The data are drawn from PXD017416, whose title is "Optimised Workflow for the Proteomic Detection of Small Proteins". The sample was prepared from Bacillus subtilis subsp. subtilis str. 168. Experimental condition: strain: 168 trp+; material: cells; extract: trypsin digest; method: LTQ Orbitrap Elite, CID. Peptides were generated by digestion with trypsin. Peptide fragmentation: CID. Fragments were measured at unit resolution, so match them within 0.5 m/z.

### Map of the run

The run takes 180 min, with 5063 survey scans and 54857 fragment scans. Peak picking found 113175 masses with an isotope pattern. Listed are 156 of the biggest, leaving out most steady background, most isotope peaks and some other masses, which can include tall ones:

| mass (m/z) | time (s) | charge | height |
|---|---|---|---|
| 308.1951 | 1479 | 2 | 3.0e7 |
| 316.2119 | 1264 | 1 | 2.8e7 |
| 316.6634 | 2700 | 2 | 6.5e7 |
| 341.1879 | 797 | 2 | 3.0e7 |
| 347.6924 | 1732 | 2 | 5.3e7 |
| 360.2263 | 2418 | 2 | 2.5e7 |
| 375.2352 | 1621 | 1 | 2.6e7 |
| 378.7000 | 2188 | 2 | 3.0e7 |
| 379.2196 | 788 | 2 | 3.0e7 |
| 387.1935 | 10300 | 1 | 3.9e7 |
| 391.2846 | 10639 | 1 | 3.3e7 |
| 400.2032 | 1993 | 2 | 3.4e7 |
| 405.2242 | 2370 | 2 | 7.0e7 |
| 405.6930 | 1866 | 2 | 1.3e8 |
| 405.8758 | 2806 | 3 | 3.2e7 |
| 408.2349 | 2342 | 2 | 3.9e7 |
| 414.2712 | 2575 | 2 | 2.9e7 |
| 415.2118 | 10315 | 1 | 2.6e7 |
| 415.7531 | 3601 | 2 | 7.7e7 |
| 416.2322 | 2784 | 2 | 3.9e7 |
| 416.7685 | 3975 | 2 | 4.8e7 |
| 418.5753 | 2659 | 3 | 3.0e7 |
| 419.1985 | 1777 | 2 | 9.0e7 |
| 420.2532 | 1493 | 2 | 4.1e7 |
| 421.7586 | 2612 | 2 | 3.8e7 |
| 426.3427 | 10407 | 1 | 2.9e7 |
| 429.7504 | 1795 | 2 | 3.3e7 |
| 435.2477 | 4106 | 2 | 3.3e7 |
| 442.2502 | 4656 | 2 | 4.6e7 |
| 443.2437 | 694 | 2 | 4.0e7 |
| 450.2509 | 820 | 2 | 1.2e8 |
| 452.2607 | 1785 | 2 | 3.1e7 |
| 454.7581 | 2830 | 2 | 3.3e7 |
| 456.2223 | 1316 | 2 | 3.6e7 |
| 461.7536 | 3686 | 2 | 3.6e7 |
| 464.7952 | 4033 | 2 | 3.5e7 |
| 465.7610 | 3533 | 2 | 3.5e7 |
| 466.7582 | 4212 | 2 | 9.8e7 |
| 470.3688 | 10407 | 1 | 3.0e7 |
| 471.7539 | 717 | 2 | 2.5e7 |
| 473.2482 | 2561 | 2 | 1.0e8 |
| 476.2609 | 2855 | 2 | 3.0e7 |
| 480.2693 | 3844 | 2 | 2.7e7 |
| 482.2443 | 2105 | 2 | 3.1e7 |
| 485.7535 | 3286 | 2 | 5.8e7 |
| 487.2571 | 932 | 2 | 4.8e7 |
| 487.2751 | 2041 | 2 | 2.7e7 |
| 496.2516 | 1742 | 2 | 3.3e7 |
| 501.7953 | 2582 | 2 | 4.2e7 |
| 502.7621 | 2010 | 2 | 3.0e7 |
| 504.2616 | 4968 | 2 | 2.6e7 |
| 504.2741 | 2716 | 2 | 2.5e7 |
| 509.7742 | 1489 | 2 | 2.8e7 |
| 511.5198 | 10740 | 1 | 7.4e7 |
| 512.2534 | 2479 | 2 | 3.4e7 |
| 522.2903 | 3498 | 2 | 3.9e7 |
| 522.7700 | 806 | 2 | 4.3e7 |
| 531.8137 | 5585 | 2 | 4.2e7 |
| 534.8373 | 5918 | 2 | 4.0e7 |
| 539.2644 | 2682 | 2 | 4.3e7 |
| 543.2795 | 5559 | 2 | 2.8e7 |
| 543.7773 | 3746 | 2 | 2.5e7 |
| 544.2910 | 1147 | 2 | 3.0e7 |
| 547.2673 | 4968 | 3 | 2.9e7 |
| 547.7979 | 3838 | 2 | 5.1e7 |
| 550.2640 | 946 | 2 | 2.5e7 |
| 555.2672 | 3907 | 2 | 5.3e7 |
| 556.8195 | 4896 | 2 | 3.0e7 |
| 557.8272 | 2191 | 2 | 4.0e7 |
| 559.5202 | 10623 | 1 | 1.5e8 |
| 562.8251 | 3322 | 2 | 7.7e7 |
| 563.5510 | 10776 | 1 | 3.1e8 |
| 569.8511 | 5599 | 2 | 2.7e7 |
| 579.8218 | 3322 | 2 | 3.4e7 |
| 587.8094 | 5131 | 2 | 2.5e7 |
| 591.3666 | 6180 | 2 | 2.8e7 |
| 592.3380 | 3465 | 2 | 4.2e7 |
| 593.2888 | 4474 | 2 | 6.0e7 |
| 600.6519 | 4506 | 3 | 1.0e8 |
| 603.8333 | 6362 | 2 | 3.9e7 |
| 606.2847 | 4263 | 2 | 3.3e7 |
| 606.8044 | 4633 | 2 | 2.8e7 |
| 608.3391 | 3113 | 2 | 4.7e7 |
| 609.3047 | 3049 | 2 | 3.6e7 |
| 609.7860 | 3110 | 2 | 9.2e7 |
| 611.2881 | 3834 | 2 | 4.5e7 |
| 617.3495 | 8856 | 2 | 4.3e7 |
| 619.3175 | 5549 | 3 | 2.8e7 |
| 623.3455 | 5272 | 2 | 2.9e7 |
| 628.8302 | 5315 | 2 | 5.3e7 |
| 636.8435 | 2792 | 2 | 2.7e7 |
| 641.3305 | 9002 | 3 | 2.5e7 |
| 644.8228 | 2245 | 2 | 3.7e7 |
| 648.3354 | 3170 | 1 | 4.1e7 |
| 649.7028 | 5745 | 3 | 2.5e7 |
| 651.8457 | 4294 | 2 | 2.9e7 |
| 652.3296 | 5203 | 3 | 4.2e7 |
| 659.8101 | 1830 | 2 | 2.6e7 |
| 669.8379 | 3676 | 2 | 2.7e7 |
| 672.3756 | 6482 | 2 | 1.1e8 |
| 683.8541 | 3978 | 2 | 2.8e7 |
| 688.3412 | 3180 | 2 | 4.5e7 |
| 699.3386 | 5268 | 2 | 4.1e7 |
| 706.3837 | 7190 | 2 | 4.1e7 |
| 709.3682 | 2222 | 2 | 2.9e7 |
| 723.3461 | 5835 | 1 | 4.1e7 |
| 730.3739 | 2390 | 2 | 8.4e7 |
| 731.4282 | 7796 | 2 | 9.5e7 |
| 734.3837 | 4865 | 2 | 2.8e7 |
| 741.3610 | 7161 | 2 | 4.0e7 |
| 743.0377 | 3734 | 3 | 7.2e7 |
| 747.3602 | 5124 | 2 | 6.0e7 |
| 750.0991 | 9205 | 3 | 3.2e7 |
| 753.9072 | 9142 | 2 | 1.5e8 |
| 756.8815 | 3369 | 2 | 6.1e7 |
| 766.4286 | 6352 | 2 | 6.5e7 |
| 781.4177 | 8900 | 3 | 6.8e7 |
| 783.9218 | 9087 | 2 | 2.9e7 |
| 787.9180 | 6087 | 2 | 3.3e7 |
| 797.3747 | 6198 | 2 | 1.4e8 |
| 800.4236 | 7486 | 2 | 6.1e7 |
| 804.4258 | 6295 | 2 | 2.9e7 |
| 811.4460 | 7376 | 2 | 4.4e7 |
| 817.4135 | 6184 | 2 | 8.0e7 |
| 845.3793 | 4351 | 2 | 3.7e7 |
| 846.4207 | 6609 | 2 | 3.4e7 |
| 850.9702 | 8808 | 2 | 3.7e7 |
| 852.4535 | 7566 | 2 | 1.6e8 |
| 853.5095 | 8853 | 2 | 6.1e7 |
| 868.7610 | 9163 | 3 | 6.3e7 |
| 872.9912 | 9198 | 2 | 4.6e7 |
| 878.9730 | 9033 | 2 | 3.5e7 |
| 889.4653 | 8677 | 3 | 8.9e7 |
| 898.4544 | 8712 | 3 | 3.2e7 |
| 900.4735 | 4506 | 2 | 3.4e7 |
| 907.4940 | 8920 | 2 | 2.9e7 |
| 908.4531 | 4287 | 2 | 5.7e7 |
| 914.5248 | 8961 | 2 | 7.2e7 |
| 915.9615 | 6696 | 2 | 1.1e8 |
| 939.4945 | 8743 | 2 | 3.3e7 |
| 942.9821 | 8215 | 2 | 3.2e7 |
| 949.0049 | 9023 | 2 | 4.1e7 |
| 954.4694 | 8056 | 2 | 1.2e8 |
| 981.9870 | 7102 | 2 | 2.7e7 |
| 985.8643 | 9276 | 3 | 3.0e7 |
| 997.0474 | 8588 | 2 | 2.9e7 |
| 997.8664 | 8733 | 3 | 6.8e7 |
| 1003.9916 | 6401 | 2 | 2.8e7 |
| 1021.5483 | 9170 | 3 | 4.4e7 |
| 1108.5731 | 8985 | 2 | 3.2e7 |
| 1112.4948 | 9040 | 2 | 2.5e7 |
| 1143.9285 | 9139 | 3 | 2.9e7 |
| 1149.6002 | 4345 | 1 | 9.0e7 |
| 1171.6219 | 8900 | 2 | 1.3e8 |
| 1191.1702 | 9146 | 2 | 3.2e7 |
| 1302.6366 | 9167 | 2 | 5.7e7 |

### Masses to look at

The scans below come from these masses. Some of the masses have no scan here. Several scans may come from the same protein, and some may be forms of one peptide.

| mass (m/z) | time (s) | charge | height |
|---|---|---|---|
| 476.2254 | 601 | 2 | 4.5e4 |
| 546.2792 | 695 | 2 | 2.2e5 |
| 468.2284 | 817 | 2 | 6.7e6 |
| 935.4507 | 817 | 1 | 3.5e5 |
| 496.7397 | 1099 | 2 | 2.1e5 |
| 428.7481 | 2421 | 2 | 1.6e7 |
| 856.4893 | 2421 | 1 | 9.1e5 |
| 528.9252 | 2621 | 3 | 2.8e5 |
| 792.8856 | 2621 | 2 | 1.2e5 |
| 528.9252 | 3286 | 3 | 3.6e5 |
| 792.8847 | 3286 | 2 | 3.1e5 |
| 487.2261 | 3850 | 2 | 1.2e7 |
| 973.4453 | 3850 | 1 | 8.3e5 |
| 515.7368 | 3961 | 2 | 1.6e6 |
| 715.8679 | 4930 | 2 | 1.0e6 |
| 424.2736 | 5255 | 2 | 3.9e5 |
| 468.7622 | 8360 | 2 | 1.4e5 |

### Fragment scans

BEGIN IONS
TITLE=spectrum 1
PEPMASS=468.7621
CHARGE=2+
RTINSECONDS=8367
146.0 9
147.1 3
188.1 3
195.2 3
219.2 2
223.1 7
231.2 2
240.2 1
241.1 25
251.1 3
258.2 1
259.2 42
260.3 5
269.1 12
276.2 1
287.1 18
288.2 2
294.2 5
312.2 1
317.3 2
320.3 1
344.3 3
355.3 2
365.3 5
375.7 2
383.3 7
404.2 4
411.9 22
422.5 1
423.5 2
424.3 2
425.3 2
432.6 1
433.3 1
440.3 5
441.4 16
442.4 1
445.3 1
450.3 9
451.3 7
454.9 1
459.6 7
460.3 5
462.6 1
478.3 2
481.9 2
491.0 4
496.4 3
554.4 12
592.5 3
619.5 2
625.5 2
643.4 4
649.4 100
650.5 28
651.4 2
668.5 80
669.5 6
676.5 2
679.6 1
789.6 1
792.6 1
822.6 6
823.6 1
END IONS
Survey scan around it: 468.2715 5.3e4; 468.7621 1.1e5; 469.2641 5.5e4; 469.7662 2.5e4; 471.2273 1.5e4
Match: [Delta:H(2)C(2)]-EINIFFK, more likely than not
From: Nucleoside diphosphate kinase (ndk, P31103), if the peptide is right
Interpreted peaks:
294.2	y2 +FK
441.4	y3 +F
554.4	y4 +I
668.5	y5 +N
269.1	b2 +[Delta:H(2)C(2)]-EI
383.3	b3 +N
496.4	b4 +I
643.4	b5 +F
251.1	b2-H2O
365.3	b3-H2O
241.1	a2
355.3	a3
442.4	y3 13C
669.5	y5 13C

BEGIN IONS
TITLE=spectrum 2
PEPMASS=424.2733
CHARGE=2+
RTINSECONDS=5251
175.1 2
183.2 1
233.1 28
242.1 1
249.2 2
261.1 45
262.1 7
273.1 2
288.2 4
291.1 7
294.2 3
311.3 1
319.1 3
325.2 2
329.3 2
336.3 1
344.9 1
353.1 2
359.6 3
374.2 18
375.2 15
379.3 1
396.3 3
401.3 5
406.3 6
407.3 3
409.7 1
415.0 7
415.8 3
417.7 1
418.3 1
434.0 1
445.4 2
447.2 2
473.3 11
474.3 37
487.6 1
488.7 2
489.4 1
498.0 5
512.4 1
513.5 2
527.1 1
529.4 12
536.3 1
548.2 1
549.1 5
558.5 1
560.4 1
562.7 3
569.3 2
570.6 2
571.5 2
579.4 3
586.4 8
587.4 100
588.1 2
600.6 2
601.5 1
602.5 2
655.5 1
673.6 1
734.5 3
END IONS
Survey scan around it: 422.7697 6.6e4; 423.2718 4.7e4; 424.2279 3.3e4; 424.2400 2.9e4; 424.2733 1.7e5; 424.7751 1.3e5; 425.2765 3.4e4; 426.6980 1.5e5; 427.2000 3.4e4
Match: LFIVLSR, almost certain
From: HTH-type transcriptional regulator MhqR (mhqR, O31672)
Interpreted peaks:
175.1	y1 +R
262.1	y2 +S
375.2	y3 +L
474.3	y4 +V
587.4	y5 +I
294.2	y5++
734.5	y6 +F
261.1	b2 +LF
374.2	b3 +I
473.3	b4 +V
586.4	b5 +L
233.1	a2

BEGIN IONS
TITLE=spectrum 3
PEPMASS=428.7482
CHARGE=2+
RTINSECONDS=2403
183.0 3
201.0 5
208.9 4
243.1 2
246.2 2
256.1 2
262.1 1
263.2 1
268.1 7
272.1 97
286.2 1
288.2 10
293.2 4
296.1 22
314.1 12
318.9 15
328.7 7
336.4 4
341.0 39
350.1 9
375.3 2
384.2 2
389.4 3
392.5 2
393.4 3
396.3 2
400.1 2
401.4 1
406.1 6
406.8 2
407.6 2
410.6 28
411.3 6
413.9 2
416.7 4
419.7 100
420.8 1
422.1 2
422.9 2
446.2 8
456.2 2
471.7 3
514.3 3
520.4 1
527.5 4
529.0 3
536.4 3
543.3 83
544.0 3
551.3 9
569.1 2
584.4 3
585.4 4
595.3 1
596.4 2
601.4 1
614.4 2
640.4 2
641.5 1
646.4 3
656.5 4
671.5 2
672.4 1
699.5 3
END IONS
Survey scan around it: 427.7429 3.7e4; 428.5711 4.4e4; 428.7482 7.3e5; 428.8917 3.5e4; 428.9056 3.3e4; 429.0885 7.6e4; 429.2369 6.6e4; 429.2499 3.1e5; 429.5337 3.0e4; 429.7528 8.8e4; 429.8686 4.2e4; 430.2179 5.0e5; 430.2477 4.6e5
Match: EALPGTIR, almost certain
From: Nucleoside diphosphate kinase (ndk, P31103)
Interpreted peaks:
288.2	y2 +IR
389.4	y3 +T
446.2	y4 +G
543.3	y5 +P
272.1	y5++
201.0	b2 +EA
314.1	b3 +L
411.3	b4 +P
183.0	b2-H2O
296.1	b3-H2O
551.3	b6-H2O
419.7	parent-H2O++

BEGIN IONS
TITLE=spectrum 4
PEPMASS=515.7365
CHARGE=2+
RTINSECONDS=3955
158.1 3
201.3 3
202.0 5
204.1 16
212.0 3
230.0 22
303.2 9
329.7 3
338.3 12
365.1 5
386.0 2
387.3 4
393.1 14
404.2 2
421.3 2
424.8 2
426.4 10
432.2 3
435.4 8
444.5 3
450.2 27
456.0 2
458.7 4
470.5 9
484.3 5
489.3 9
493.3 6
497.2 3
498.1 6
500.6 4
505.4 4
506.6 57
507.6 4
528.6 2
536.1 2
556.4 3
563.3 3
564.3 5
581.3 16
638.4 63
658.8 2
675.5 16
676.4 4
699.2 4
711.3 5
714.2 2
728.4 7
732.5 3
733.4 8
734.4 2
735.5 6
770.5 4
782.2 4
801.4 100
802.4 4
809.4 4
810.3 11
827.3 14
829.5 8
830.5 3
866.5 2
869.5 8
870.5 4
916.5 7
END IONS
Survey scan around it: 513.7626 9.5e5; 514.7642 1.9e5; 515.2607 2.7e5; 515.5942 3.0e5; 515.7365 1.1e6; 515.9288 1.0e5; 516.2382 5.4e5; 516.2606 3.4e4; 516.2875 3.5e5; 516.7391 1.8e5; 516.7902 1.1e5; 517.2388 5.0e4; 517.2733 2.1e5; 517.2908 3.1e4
Match: [Carbamidomethyl]-GDYGMFVGK, more likely than not
From: Nucleoside diphosphate kinase (ndk, P31103), if the peptide is right
Interpreted peaks:
204.1	y2 +GK
303.2	y3 +V
581.3	y5 +MF
638.4	y6 +G
801.4	y7 +Y
916.5	y8 +D
230.0	b2 +[Carbamidomethyl]-GD
393.1	b3 +Y
728.4	b6 +GMF
827.3	b7 +V
212.0	b2-H2O
432.2	b4-H2O
809.4	b7-H2O
202.0	a2
365.1	a3
450.2	y4 or b4
506.6	parent-H2O++
802.4	y7 13C

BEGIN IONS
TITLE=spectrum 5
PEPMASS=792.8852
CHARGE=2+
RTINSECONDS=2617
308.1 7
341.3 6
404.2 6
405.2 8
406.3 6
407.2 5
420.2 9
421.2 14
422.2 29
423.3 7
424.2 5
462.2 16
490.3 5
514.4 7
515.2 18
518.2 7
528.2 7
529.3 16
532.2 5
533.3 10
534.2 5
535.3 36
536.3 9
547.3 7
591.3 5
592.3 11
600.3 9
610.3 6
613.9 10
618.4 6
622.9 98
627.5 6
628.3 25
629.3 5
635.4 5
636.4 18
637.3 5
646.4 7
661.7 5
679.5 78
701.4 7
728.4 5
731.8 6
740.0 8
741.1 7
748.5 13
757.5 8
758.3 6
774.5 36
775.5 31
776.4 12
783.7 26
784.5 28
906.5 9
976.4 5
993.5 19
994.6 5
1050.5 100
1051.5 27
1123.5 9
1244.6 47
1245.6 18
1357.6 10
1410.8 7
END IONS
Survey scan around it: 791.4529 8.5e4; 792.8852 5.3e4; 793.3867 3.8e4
Match: NIIH[Carbamidomethyl]GSDSLESAER, highly likely
From: Nucleoside diphosphate kinase (ndk, P31103)
Interpreted peaks:
462.2	y4
591.3	y5 +E
906.5	y8 +DSL
993.5	y9 +S
1050.5	y10 +G
1244.6	y11 +H[Carbamidomethyl]
622.9	y11++
1357.6	y12 +I
341.3	b3 +NII
535.3	b4 +H[Carbamidomethyl]
592.3	b5 +G
1123.5	b10
1410.8	b13 +SAE
613.9	y11-H2O++
518.2	b4-NH3
679.5	b6 or y12++
783.7	parent-H2O++
536.3	b4 13C
1051.5	y10 13C
1245.6	y11 13C

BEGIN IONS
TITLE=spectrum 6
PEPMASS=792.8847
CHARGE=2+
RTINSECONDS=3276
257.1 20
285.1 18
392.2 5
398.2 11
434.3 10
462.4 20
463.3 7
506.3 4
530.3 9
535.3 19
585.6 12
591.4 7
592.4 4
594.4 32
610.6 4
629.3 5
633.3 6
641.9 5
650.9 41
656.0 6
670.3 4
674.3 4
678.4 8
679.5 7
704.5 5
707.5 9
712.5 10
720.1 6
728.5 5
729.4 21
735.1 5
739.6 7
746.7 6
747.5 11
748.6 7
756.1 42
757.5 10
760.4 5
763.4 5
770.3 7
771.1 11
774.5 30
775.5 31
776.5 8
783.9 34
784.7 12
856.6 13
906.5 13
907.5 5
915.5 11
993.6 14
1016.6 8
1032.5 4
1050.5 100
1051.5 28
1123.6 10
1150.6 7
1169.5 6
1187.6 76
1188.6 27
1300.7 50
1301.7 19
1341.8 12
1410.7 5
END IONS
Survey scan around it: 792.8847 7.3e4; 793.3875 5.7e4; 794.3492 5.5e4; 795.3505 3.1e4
The same precursor as scan 5, but 11 min later. A modification may sit on another residue here, which would move the fragments between the two sites. Shared peaks include that scan's b4, b10, b13, y4, y5, y8, y9 and y10.
Match: [Carbamidomethyl]-NIIHGSDSLESAER, highly likely
From: Nucleoside diphosphate kinase (ndk, P31103)
Interpreted peaks:
462.4	y4
591.4	y5 +E
704.5	y6 +L
906.5	y8 +DS
993.6	y9 +S
1050.5	y10 +G
1187.6	y11 +H
594.4	y11++
1300.7	y12 +I
650.9	y12++
707.5	y13++ +I
285.1	b2 +[Carbamidomethyl]-NI
398.2	b3 +I
535.3	b4 +H
1123.6	b10
1410.7	b13 +SAE
774.5	y7-NH3
1032.5	y10-H2O
1169.5	y11-H2O
257.1	a2
783.9	parent-H2O++
463.3	y4 13C
907.5	y8 13C
1051.5	y10 13C
1188.6	y11 13C
1301.7	y12 13C

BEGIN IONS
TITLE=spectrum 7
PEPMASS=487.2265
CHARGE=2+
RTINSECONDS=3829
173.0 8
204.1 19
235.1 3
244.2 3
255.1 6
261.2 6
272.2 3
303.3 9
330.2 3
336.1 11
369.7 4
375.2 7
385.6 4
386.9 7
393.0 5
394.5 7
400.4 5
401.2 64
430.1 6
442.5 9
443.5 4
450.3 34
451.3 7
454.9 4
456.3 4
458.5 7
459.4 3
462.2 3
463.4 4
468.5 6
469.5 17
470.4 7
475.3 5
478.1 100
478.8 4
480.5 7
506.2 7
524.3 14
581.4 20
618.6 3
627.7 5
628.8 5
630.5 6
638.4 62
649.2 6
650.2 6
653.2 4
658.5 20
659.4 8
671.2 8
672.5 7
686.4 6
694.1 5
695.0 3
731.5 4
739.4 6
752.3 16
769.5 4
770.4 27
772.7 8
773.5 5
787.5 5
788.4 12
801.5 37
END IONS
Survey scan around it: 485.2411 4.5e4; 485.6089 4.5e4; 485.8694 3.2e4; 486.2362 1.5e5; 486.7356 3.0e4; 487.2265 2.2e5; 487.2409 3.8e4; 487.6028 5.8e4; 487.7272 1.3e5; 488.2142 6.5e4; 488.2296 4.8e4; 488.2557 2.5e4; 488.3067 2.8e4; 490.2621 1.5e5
Match: GDYGMFVGK, almost certain
From: Nucleoside diphosphate kinase (ndk, P31103)
Interpreted peaks:
204.1	y2 +GK
303.3	y3 +V
450.3	y4 +F
581.4	y5 +M
638.4	y6 +G
801.5	y7 +Y
401.2	y7++
173.0	b2 +GD
336.1	b3 +Y
524.3	b5 +GM
671.2	b6 +F
770.4	b7 +V
375.2	b4-H2O
506.2	b5-H2O
653.2	b6-H2O
752.3	b7-H2O
478.1	parent-H2O++
451.3	y4 13C

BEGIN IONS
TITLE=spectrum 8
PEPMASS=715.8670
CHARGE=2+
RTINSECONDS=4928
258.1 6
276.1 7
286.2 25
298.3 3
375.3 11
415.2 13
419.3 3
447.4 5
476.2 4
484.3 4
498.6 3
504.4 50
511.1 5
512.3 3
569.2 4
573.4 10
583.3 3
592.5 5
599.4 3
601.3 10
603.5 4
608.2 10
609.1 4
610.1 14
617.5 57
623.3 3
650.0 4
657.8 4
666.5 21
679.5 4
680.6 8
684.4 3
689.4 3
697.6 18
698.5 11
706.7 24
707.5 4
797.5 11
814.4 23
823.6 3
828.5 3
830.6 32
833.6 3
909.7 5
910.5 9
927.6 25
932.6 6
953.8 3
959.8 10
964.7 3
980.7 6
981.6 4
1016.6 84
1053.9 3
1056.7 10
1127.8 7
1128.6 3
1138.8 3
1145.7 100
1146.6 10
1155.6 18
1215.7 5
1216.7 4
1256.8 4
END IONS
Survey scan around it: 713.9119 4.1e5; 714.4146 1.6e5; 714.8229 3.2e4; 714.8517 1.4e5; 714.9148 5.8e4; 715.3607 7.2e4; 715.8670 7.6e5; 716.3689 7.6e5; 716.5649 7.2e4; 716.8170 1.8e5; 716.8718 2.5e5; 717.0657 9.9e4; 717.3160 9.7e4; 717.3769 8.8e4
Match: VWEGENVIEVTR, almost certain
From: Nucleoside diphosphate kinase (ndk, P31103)
Interpreted peaks:
276.1	y2 +TR
375.3	y3 +V
504.4	y4 +E
617.5	y5 +I
830.6	y7 +NV
959.8	y8 +E
1016.6	y9 +G
1145.7	y10 +E
666.5	y11++ +W
286.2	b2 +VW
415.2	b3 +E
601.3	b5 +GE
814.4	b7 +NV
927.6	b8 +I
1056.7	b9 +E
1155.6	b10 +V
1256.8	b11 +T
599.4	y5-H2O
583.3	b5-H2O
797.5	b7-NH3
910.5	b8-NH3
573.4	y10++ or a5
1146.6	y10 13C

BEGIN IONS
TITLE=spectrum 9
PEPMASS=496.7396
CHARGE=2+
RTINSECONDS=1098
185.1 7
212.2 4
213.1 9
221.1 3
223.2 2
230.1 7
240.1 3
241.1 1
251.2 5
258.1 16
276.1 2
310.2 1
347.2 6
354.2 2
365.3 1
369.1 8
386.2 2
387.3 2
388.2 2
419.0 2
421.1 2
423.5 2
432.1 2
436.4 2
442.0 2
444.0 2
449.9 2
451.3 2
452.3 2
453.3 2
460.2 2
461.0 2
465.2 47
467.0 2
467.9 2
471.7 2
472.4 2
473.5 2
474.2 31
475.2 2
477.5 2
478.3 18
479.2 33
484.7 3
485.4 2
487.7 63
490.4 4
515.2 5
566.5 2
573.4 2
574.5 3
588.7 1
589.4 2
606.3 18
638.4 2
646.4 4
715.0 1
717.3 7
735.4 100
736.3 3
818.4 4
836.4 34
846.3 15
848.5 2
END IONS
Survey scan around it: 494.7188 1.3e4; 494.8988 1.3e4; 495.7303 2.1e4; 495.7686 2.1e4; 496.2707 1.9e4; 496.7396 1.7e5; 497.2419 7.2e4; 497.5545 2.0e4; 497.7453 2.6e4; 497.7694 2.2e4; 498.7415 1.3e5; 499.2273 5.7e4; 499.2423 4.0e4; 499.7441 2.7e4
Match: [Carbamidomethyl]-VTEQMAEK, highly likely
From: Nucleoside diphosphate kinase (ndk, P31103)
Interpreted peaks:
347.2	y3 +AEK
478.3	y4 +M
606.3	y5 +Q
735.4	y6 +E
836.4	y7 +T
258.1	b2 +[Carbamidomethyl]-VT
515.2	b4 +EQ
646.4	b5 +M
846.3	b7 +AE
240.1	b2-H2O
369.1	b3-H2O
230.1	a2
487.7	parent-H2O++
736.3	y6 13C

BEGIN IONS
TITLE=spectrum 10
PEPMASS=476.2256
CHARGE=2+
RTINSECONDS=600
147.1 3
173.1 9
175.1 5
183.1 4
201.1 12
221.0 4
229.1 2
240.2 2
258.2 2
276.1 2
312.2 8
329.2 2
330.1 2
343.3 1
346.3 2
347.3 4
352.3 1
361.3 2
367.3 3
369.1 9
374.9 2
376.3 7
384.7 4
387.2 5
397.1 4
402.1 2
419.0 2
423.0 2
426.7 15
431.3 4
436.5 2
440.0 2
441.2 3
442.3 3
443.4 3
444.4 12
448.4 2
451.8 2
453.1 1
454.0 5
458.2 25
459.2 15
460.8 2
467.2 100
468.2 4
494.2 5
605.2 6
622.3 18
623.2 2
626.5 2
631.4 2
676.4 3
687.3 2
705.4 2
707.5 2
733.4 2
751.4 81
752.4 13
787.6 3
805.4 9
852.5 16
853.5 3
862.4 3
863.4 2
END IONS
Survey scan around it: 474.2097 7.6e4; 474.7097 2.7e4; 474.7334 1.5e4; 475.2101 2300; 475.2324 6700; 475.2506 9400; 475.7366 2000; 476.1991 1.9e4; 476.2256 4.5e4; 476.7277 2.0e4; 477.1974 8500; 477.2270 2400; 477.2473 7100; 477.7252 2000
Match: VTEQM[Oxidation]AEK, almost certain
From: Nucleoside diphosphate kinase (ndk, P31103)
Interpreted peaks:
147.1	y1 +K
276.1	y2 +E
347.3	y3 +A
494.2	y4 +M[Oxidation]
622.3	y5 +Q
751.4	y6 +E
376.3	y6++
852.5	y7 +T
426.7	y7++
201.1	b2 +VT
458.2	b4 +EQ
676.4	b6 +M[Oxidation]A
805.4	b7 +E
733.4	y6-H2O
183.1	b2-H2O
312.2	b3-H2O
441.2	b4-NH3
173.1	a2
467.2	parent-H2O++
623.2	y5 13C
752.4	y6 13C
853.5	y7 13C

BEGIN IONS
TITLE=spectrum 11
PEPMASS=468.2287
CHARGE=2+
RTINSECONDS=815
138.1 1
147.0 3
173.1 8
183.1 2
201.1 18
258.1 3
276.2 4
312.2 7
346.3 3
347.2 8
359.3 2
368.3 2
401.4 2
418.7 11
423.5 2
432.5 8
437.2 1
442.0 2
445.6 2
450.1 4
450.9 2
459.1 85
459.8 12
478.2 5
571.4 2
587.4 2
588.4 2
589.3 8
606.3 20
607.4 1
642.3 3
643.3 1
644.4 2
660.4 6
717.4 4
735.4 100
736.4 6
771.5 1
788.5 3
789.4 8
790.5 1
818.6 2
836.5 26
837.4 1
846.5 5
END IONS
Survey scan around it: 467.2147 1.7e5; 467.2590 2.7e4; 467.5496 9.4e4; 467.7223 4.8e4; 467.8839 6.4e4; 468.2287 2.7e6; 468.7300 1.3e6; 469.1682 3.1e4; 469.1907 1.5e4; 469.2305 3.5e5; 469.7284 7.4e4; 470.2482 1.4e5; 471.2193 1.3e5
Relative to scan 9, the neutral mass is about 57.02 Da lighter. Recurring here: that scan's y3, y4, y5, y6 and y7. Moved by the same mass: scan 9's b2 to 201.1, b7 to 789.4.
Match: VTEQMAEK, almost certain
From: Nucleoside diphosphate kinase (ndk, P31103)
Interpreted peaks:
276.2	y2 +EK
347.2	y3 +A
478.2	y4 +M
606.3	y5 +Q
735.4	y6 +E
368.3	y6++
836.5	y7 +T
418.7	y7++
201.1	b2 +VT
660.4	b6
789.4	b7 +E
258.1	y2-H2O
588.4	y5-H2O
717.4	y6-H2O
183.1	b2-H2O
312.2	b3-H2O
642.3	b6-H2O
173.1	a2
459.1	parent-H2O++
607.4	y5 13C
736.4	y6 13C
790.5	b7 13C
837.4	y7 13C

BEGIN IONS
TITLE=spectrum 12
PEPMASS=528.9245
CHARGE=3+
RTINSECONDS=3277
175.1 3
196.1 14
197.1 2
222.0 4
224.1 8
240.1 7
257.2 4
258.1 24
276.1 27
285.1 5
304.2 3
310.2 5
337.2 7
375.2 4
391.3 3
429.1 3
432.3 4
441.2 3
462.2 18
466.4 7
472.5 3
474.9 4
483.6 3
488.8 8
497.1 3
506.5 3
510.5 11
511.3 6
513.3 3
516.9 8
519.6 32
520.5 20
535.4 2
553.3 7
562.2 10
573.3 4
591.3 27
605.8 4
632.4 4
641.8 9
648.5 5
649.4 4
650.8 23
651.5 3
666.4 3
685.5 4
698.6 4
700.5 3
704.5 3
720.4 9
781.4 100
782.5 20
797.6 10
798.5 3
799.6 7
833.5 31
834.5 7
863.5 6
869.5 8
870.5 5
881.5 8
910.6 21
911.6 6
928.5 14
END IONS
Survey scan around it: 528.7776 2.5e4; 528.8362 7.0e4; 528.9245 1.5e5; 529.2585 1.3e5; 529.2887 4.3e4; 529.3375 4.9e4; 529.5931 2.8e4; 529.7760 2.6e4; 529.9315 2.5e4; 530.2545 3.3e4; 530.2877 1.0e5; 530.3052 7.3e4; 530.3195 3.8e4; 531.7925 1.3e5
Same neutral mass as scan 6, in a different charge state and at about the same time. Shared peaks include scan 6's b2, b4, y4, y5 and y12++.
Match: [Carbamidomethyl]-NIIHGSDSLESAER, more likely than not
From: Nucleoside diphosphate kinase (ndk, P31103), if the peptide is right
Interpreted peaks:
175.1	y1 +R
304.2	y2 +E
375.2	y3 +A
462.2	y4 +S
591.3	y5 +E
650.8	y12++
285.1	b2 +[Carbamidomethyl]-NI
535.4	b4 +IH
881.5	b8
441.2	b8++
562.2	b10++ +LE
605.8	b11++ +S
573.3	y5-H2O
257.2	a2
641.8	b12++ or y12-H2O++

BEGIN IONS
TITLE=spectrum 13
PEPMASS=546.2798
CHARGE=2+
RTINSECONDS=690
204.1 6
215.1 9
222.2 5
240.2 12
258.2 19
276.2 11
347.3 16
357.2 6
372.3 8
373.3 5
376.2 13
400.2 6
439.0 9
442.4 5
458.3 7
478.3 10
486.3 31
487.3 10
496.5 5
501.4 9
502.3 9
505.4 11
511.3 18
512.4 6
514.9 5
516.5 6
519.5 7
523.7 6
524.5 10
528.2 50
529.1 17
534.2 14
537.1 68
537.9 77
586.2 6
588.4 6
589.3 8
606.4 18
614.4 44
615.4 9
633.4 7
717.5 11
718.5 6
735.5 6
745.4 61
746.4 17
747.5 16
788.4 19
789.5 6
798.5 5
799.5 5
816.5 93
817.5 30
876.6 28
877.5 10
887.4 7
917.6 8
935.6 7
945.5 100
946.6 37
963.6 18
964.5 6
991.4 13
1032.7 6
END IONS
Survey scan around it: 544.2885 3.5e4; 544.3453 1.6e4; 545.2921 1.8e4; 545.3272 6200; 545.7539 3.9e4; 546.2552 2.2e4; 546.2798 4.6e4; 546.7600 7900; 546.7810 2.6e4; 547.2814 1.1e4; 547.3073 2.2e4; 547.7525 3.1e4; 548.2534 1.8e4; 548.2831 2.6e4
Compared with scan 9, the neutral mass is about 99.08 Da heavier. The peaks in common include scan 9's y3, y4, y5 and y6. Moved by the same mass: that scan's b2 to 357.2 (b3 here), b4 to 614.4 (b5 here), b5 to 745.4 (b6 here), b7 to 945.5 (b8 here), y7 to 935.6 (y8 here).
Match: RVTEQMAEK, almost certain
From: Nucleoside diphosphate kinase (ndk, P31103)
Interpreted peaks:
276.2	y2 +EK
347.3	y3 +A
478.3	y4 +M
606.4	y5 +Q
735.5	y6 +E
935.6	y8 +VT
357.2	b3 +RVT
486.3	b4 +E
614.4	b5 +Q
745.4	b6 +M
816.5	b7 +A
945.5	b8 +E
258.2	y2-H2O
588.4	y5-H2O
589.3	y5-NH3
798.5	b7-H2O
458.3	a4
788.4	a7
917.6	y8-H2O or a8
537.1	parent-H2O++
487.3	b4 13C
615.4	b5 13C
746.4	b6 13C
817.5	b7 13C
946.6	b8 13C

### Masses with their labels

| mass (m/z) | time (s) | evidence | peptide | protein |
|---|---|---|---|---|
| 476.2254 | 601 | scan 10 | VTEQM[Oxidation]AEK | ndk |
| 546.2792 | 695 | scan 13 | RVTEQMAEK | ndk |
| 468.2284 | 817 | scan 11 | VTEQMAEK | ndk |
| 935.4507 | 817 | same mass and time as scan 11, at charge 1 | VTEQMAEK | ndk |
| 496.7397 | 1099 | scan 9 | [Carbamidomethyl]-VTEQMAEK | ndk |
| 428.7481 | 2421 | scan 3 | EALPGTIR | ndk |
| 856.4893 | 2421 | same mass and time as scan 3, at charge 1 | EALPGTIR | ndk |
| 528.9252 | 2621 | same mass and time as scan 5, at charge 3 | NIIH[Carbamidomethyl]GSDSLESAER | ndk |
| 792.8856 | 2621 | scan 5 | NIIH[Carbamidomethyl]GSDSLESAER | ndk |
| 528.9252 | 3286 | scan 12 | [Carbamidomethyl]-NIIHGSDSLESAER (uncertain) | ndk, if the peptide is right |
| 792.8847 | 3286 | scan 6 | [Carbamidomethyl]-NIIHGSDSLESAER | ndk |
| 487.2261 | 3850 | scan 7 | GDYGMFVGK | ndk |
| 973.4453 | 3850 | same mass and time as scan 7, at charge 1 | GDYGMFVGK | ndk |
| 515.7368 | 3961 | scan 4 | [Carbamidomethyl]-GDYGMFVGK (uncertain) | ndk, if the peptide is right |
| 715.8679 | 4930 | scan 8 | VWEGENVIEVTR | ndk |
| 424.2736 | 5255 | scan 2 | LFIVLSR | mhqR |
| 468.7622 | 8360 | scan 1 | [Delta:H(2)C(2)]-EINIFFK (uncertain) | ndk, if the peptide is right |

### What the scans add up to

- Scans 3, 5, 6, 7, 8, 9, 10, 11 and 13: 6 peptides of Nucleoside diphosphate kinase (ndk, P31103). These scans cover residues 40-48, 75-86 and 96-126 of its 149 residues. Scans 1, 4 and 12 may belong here too.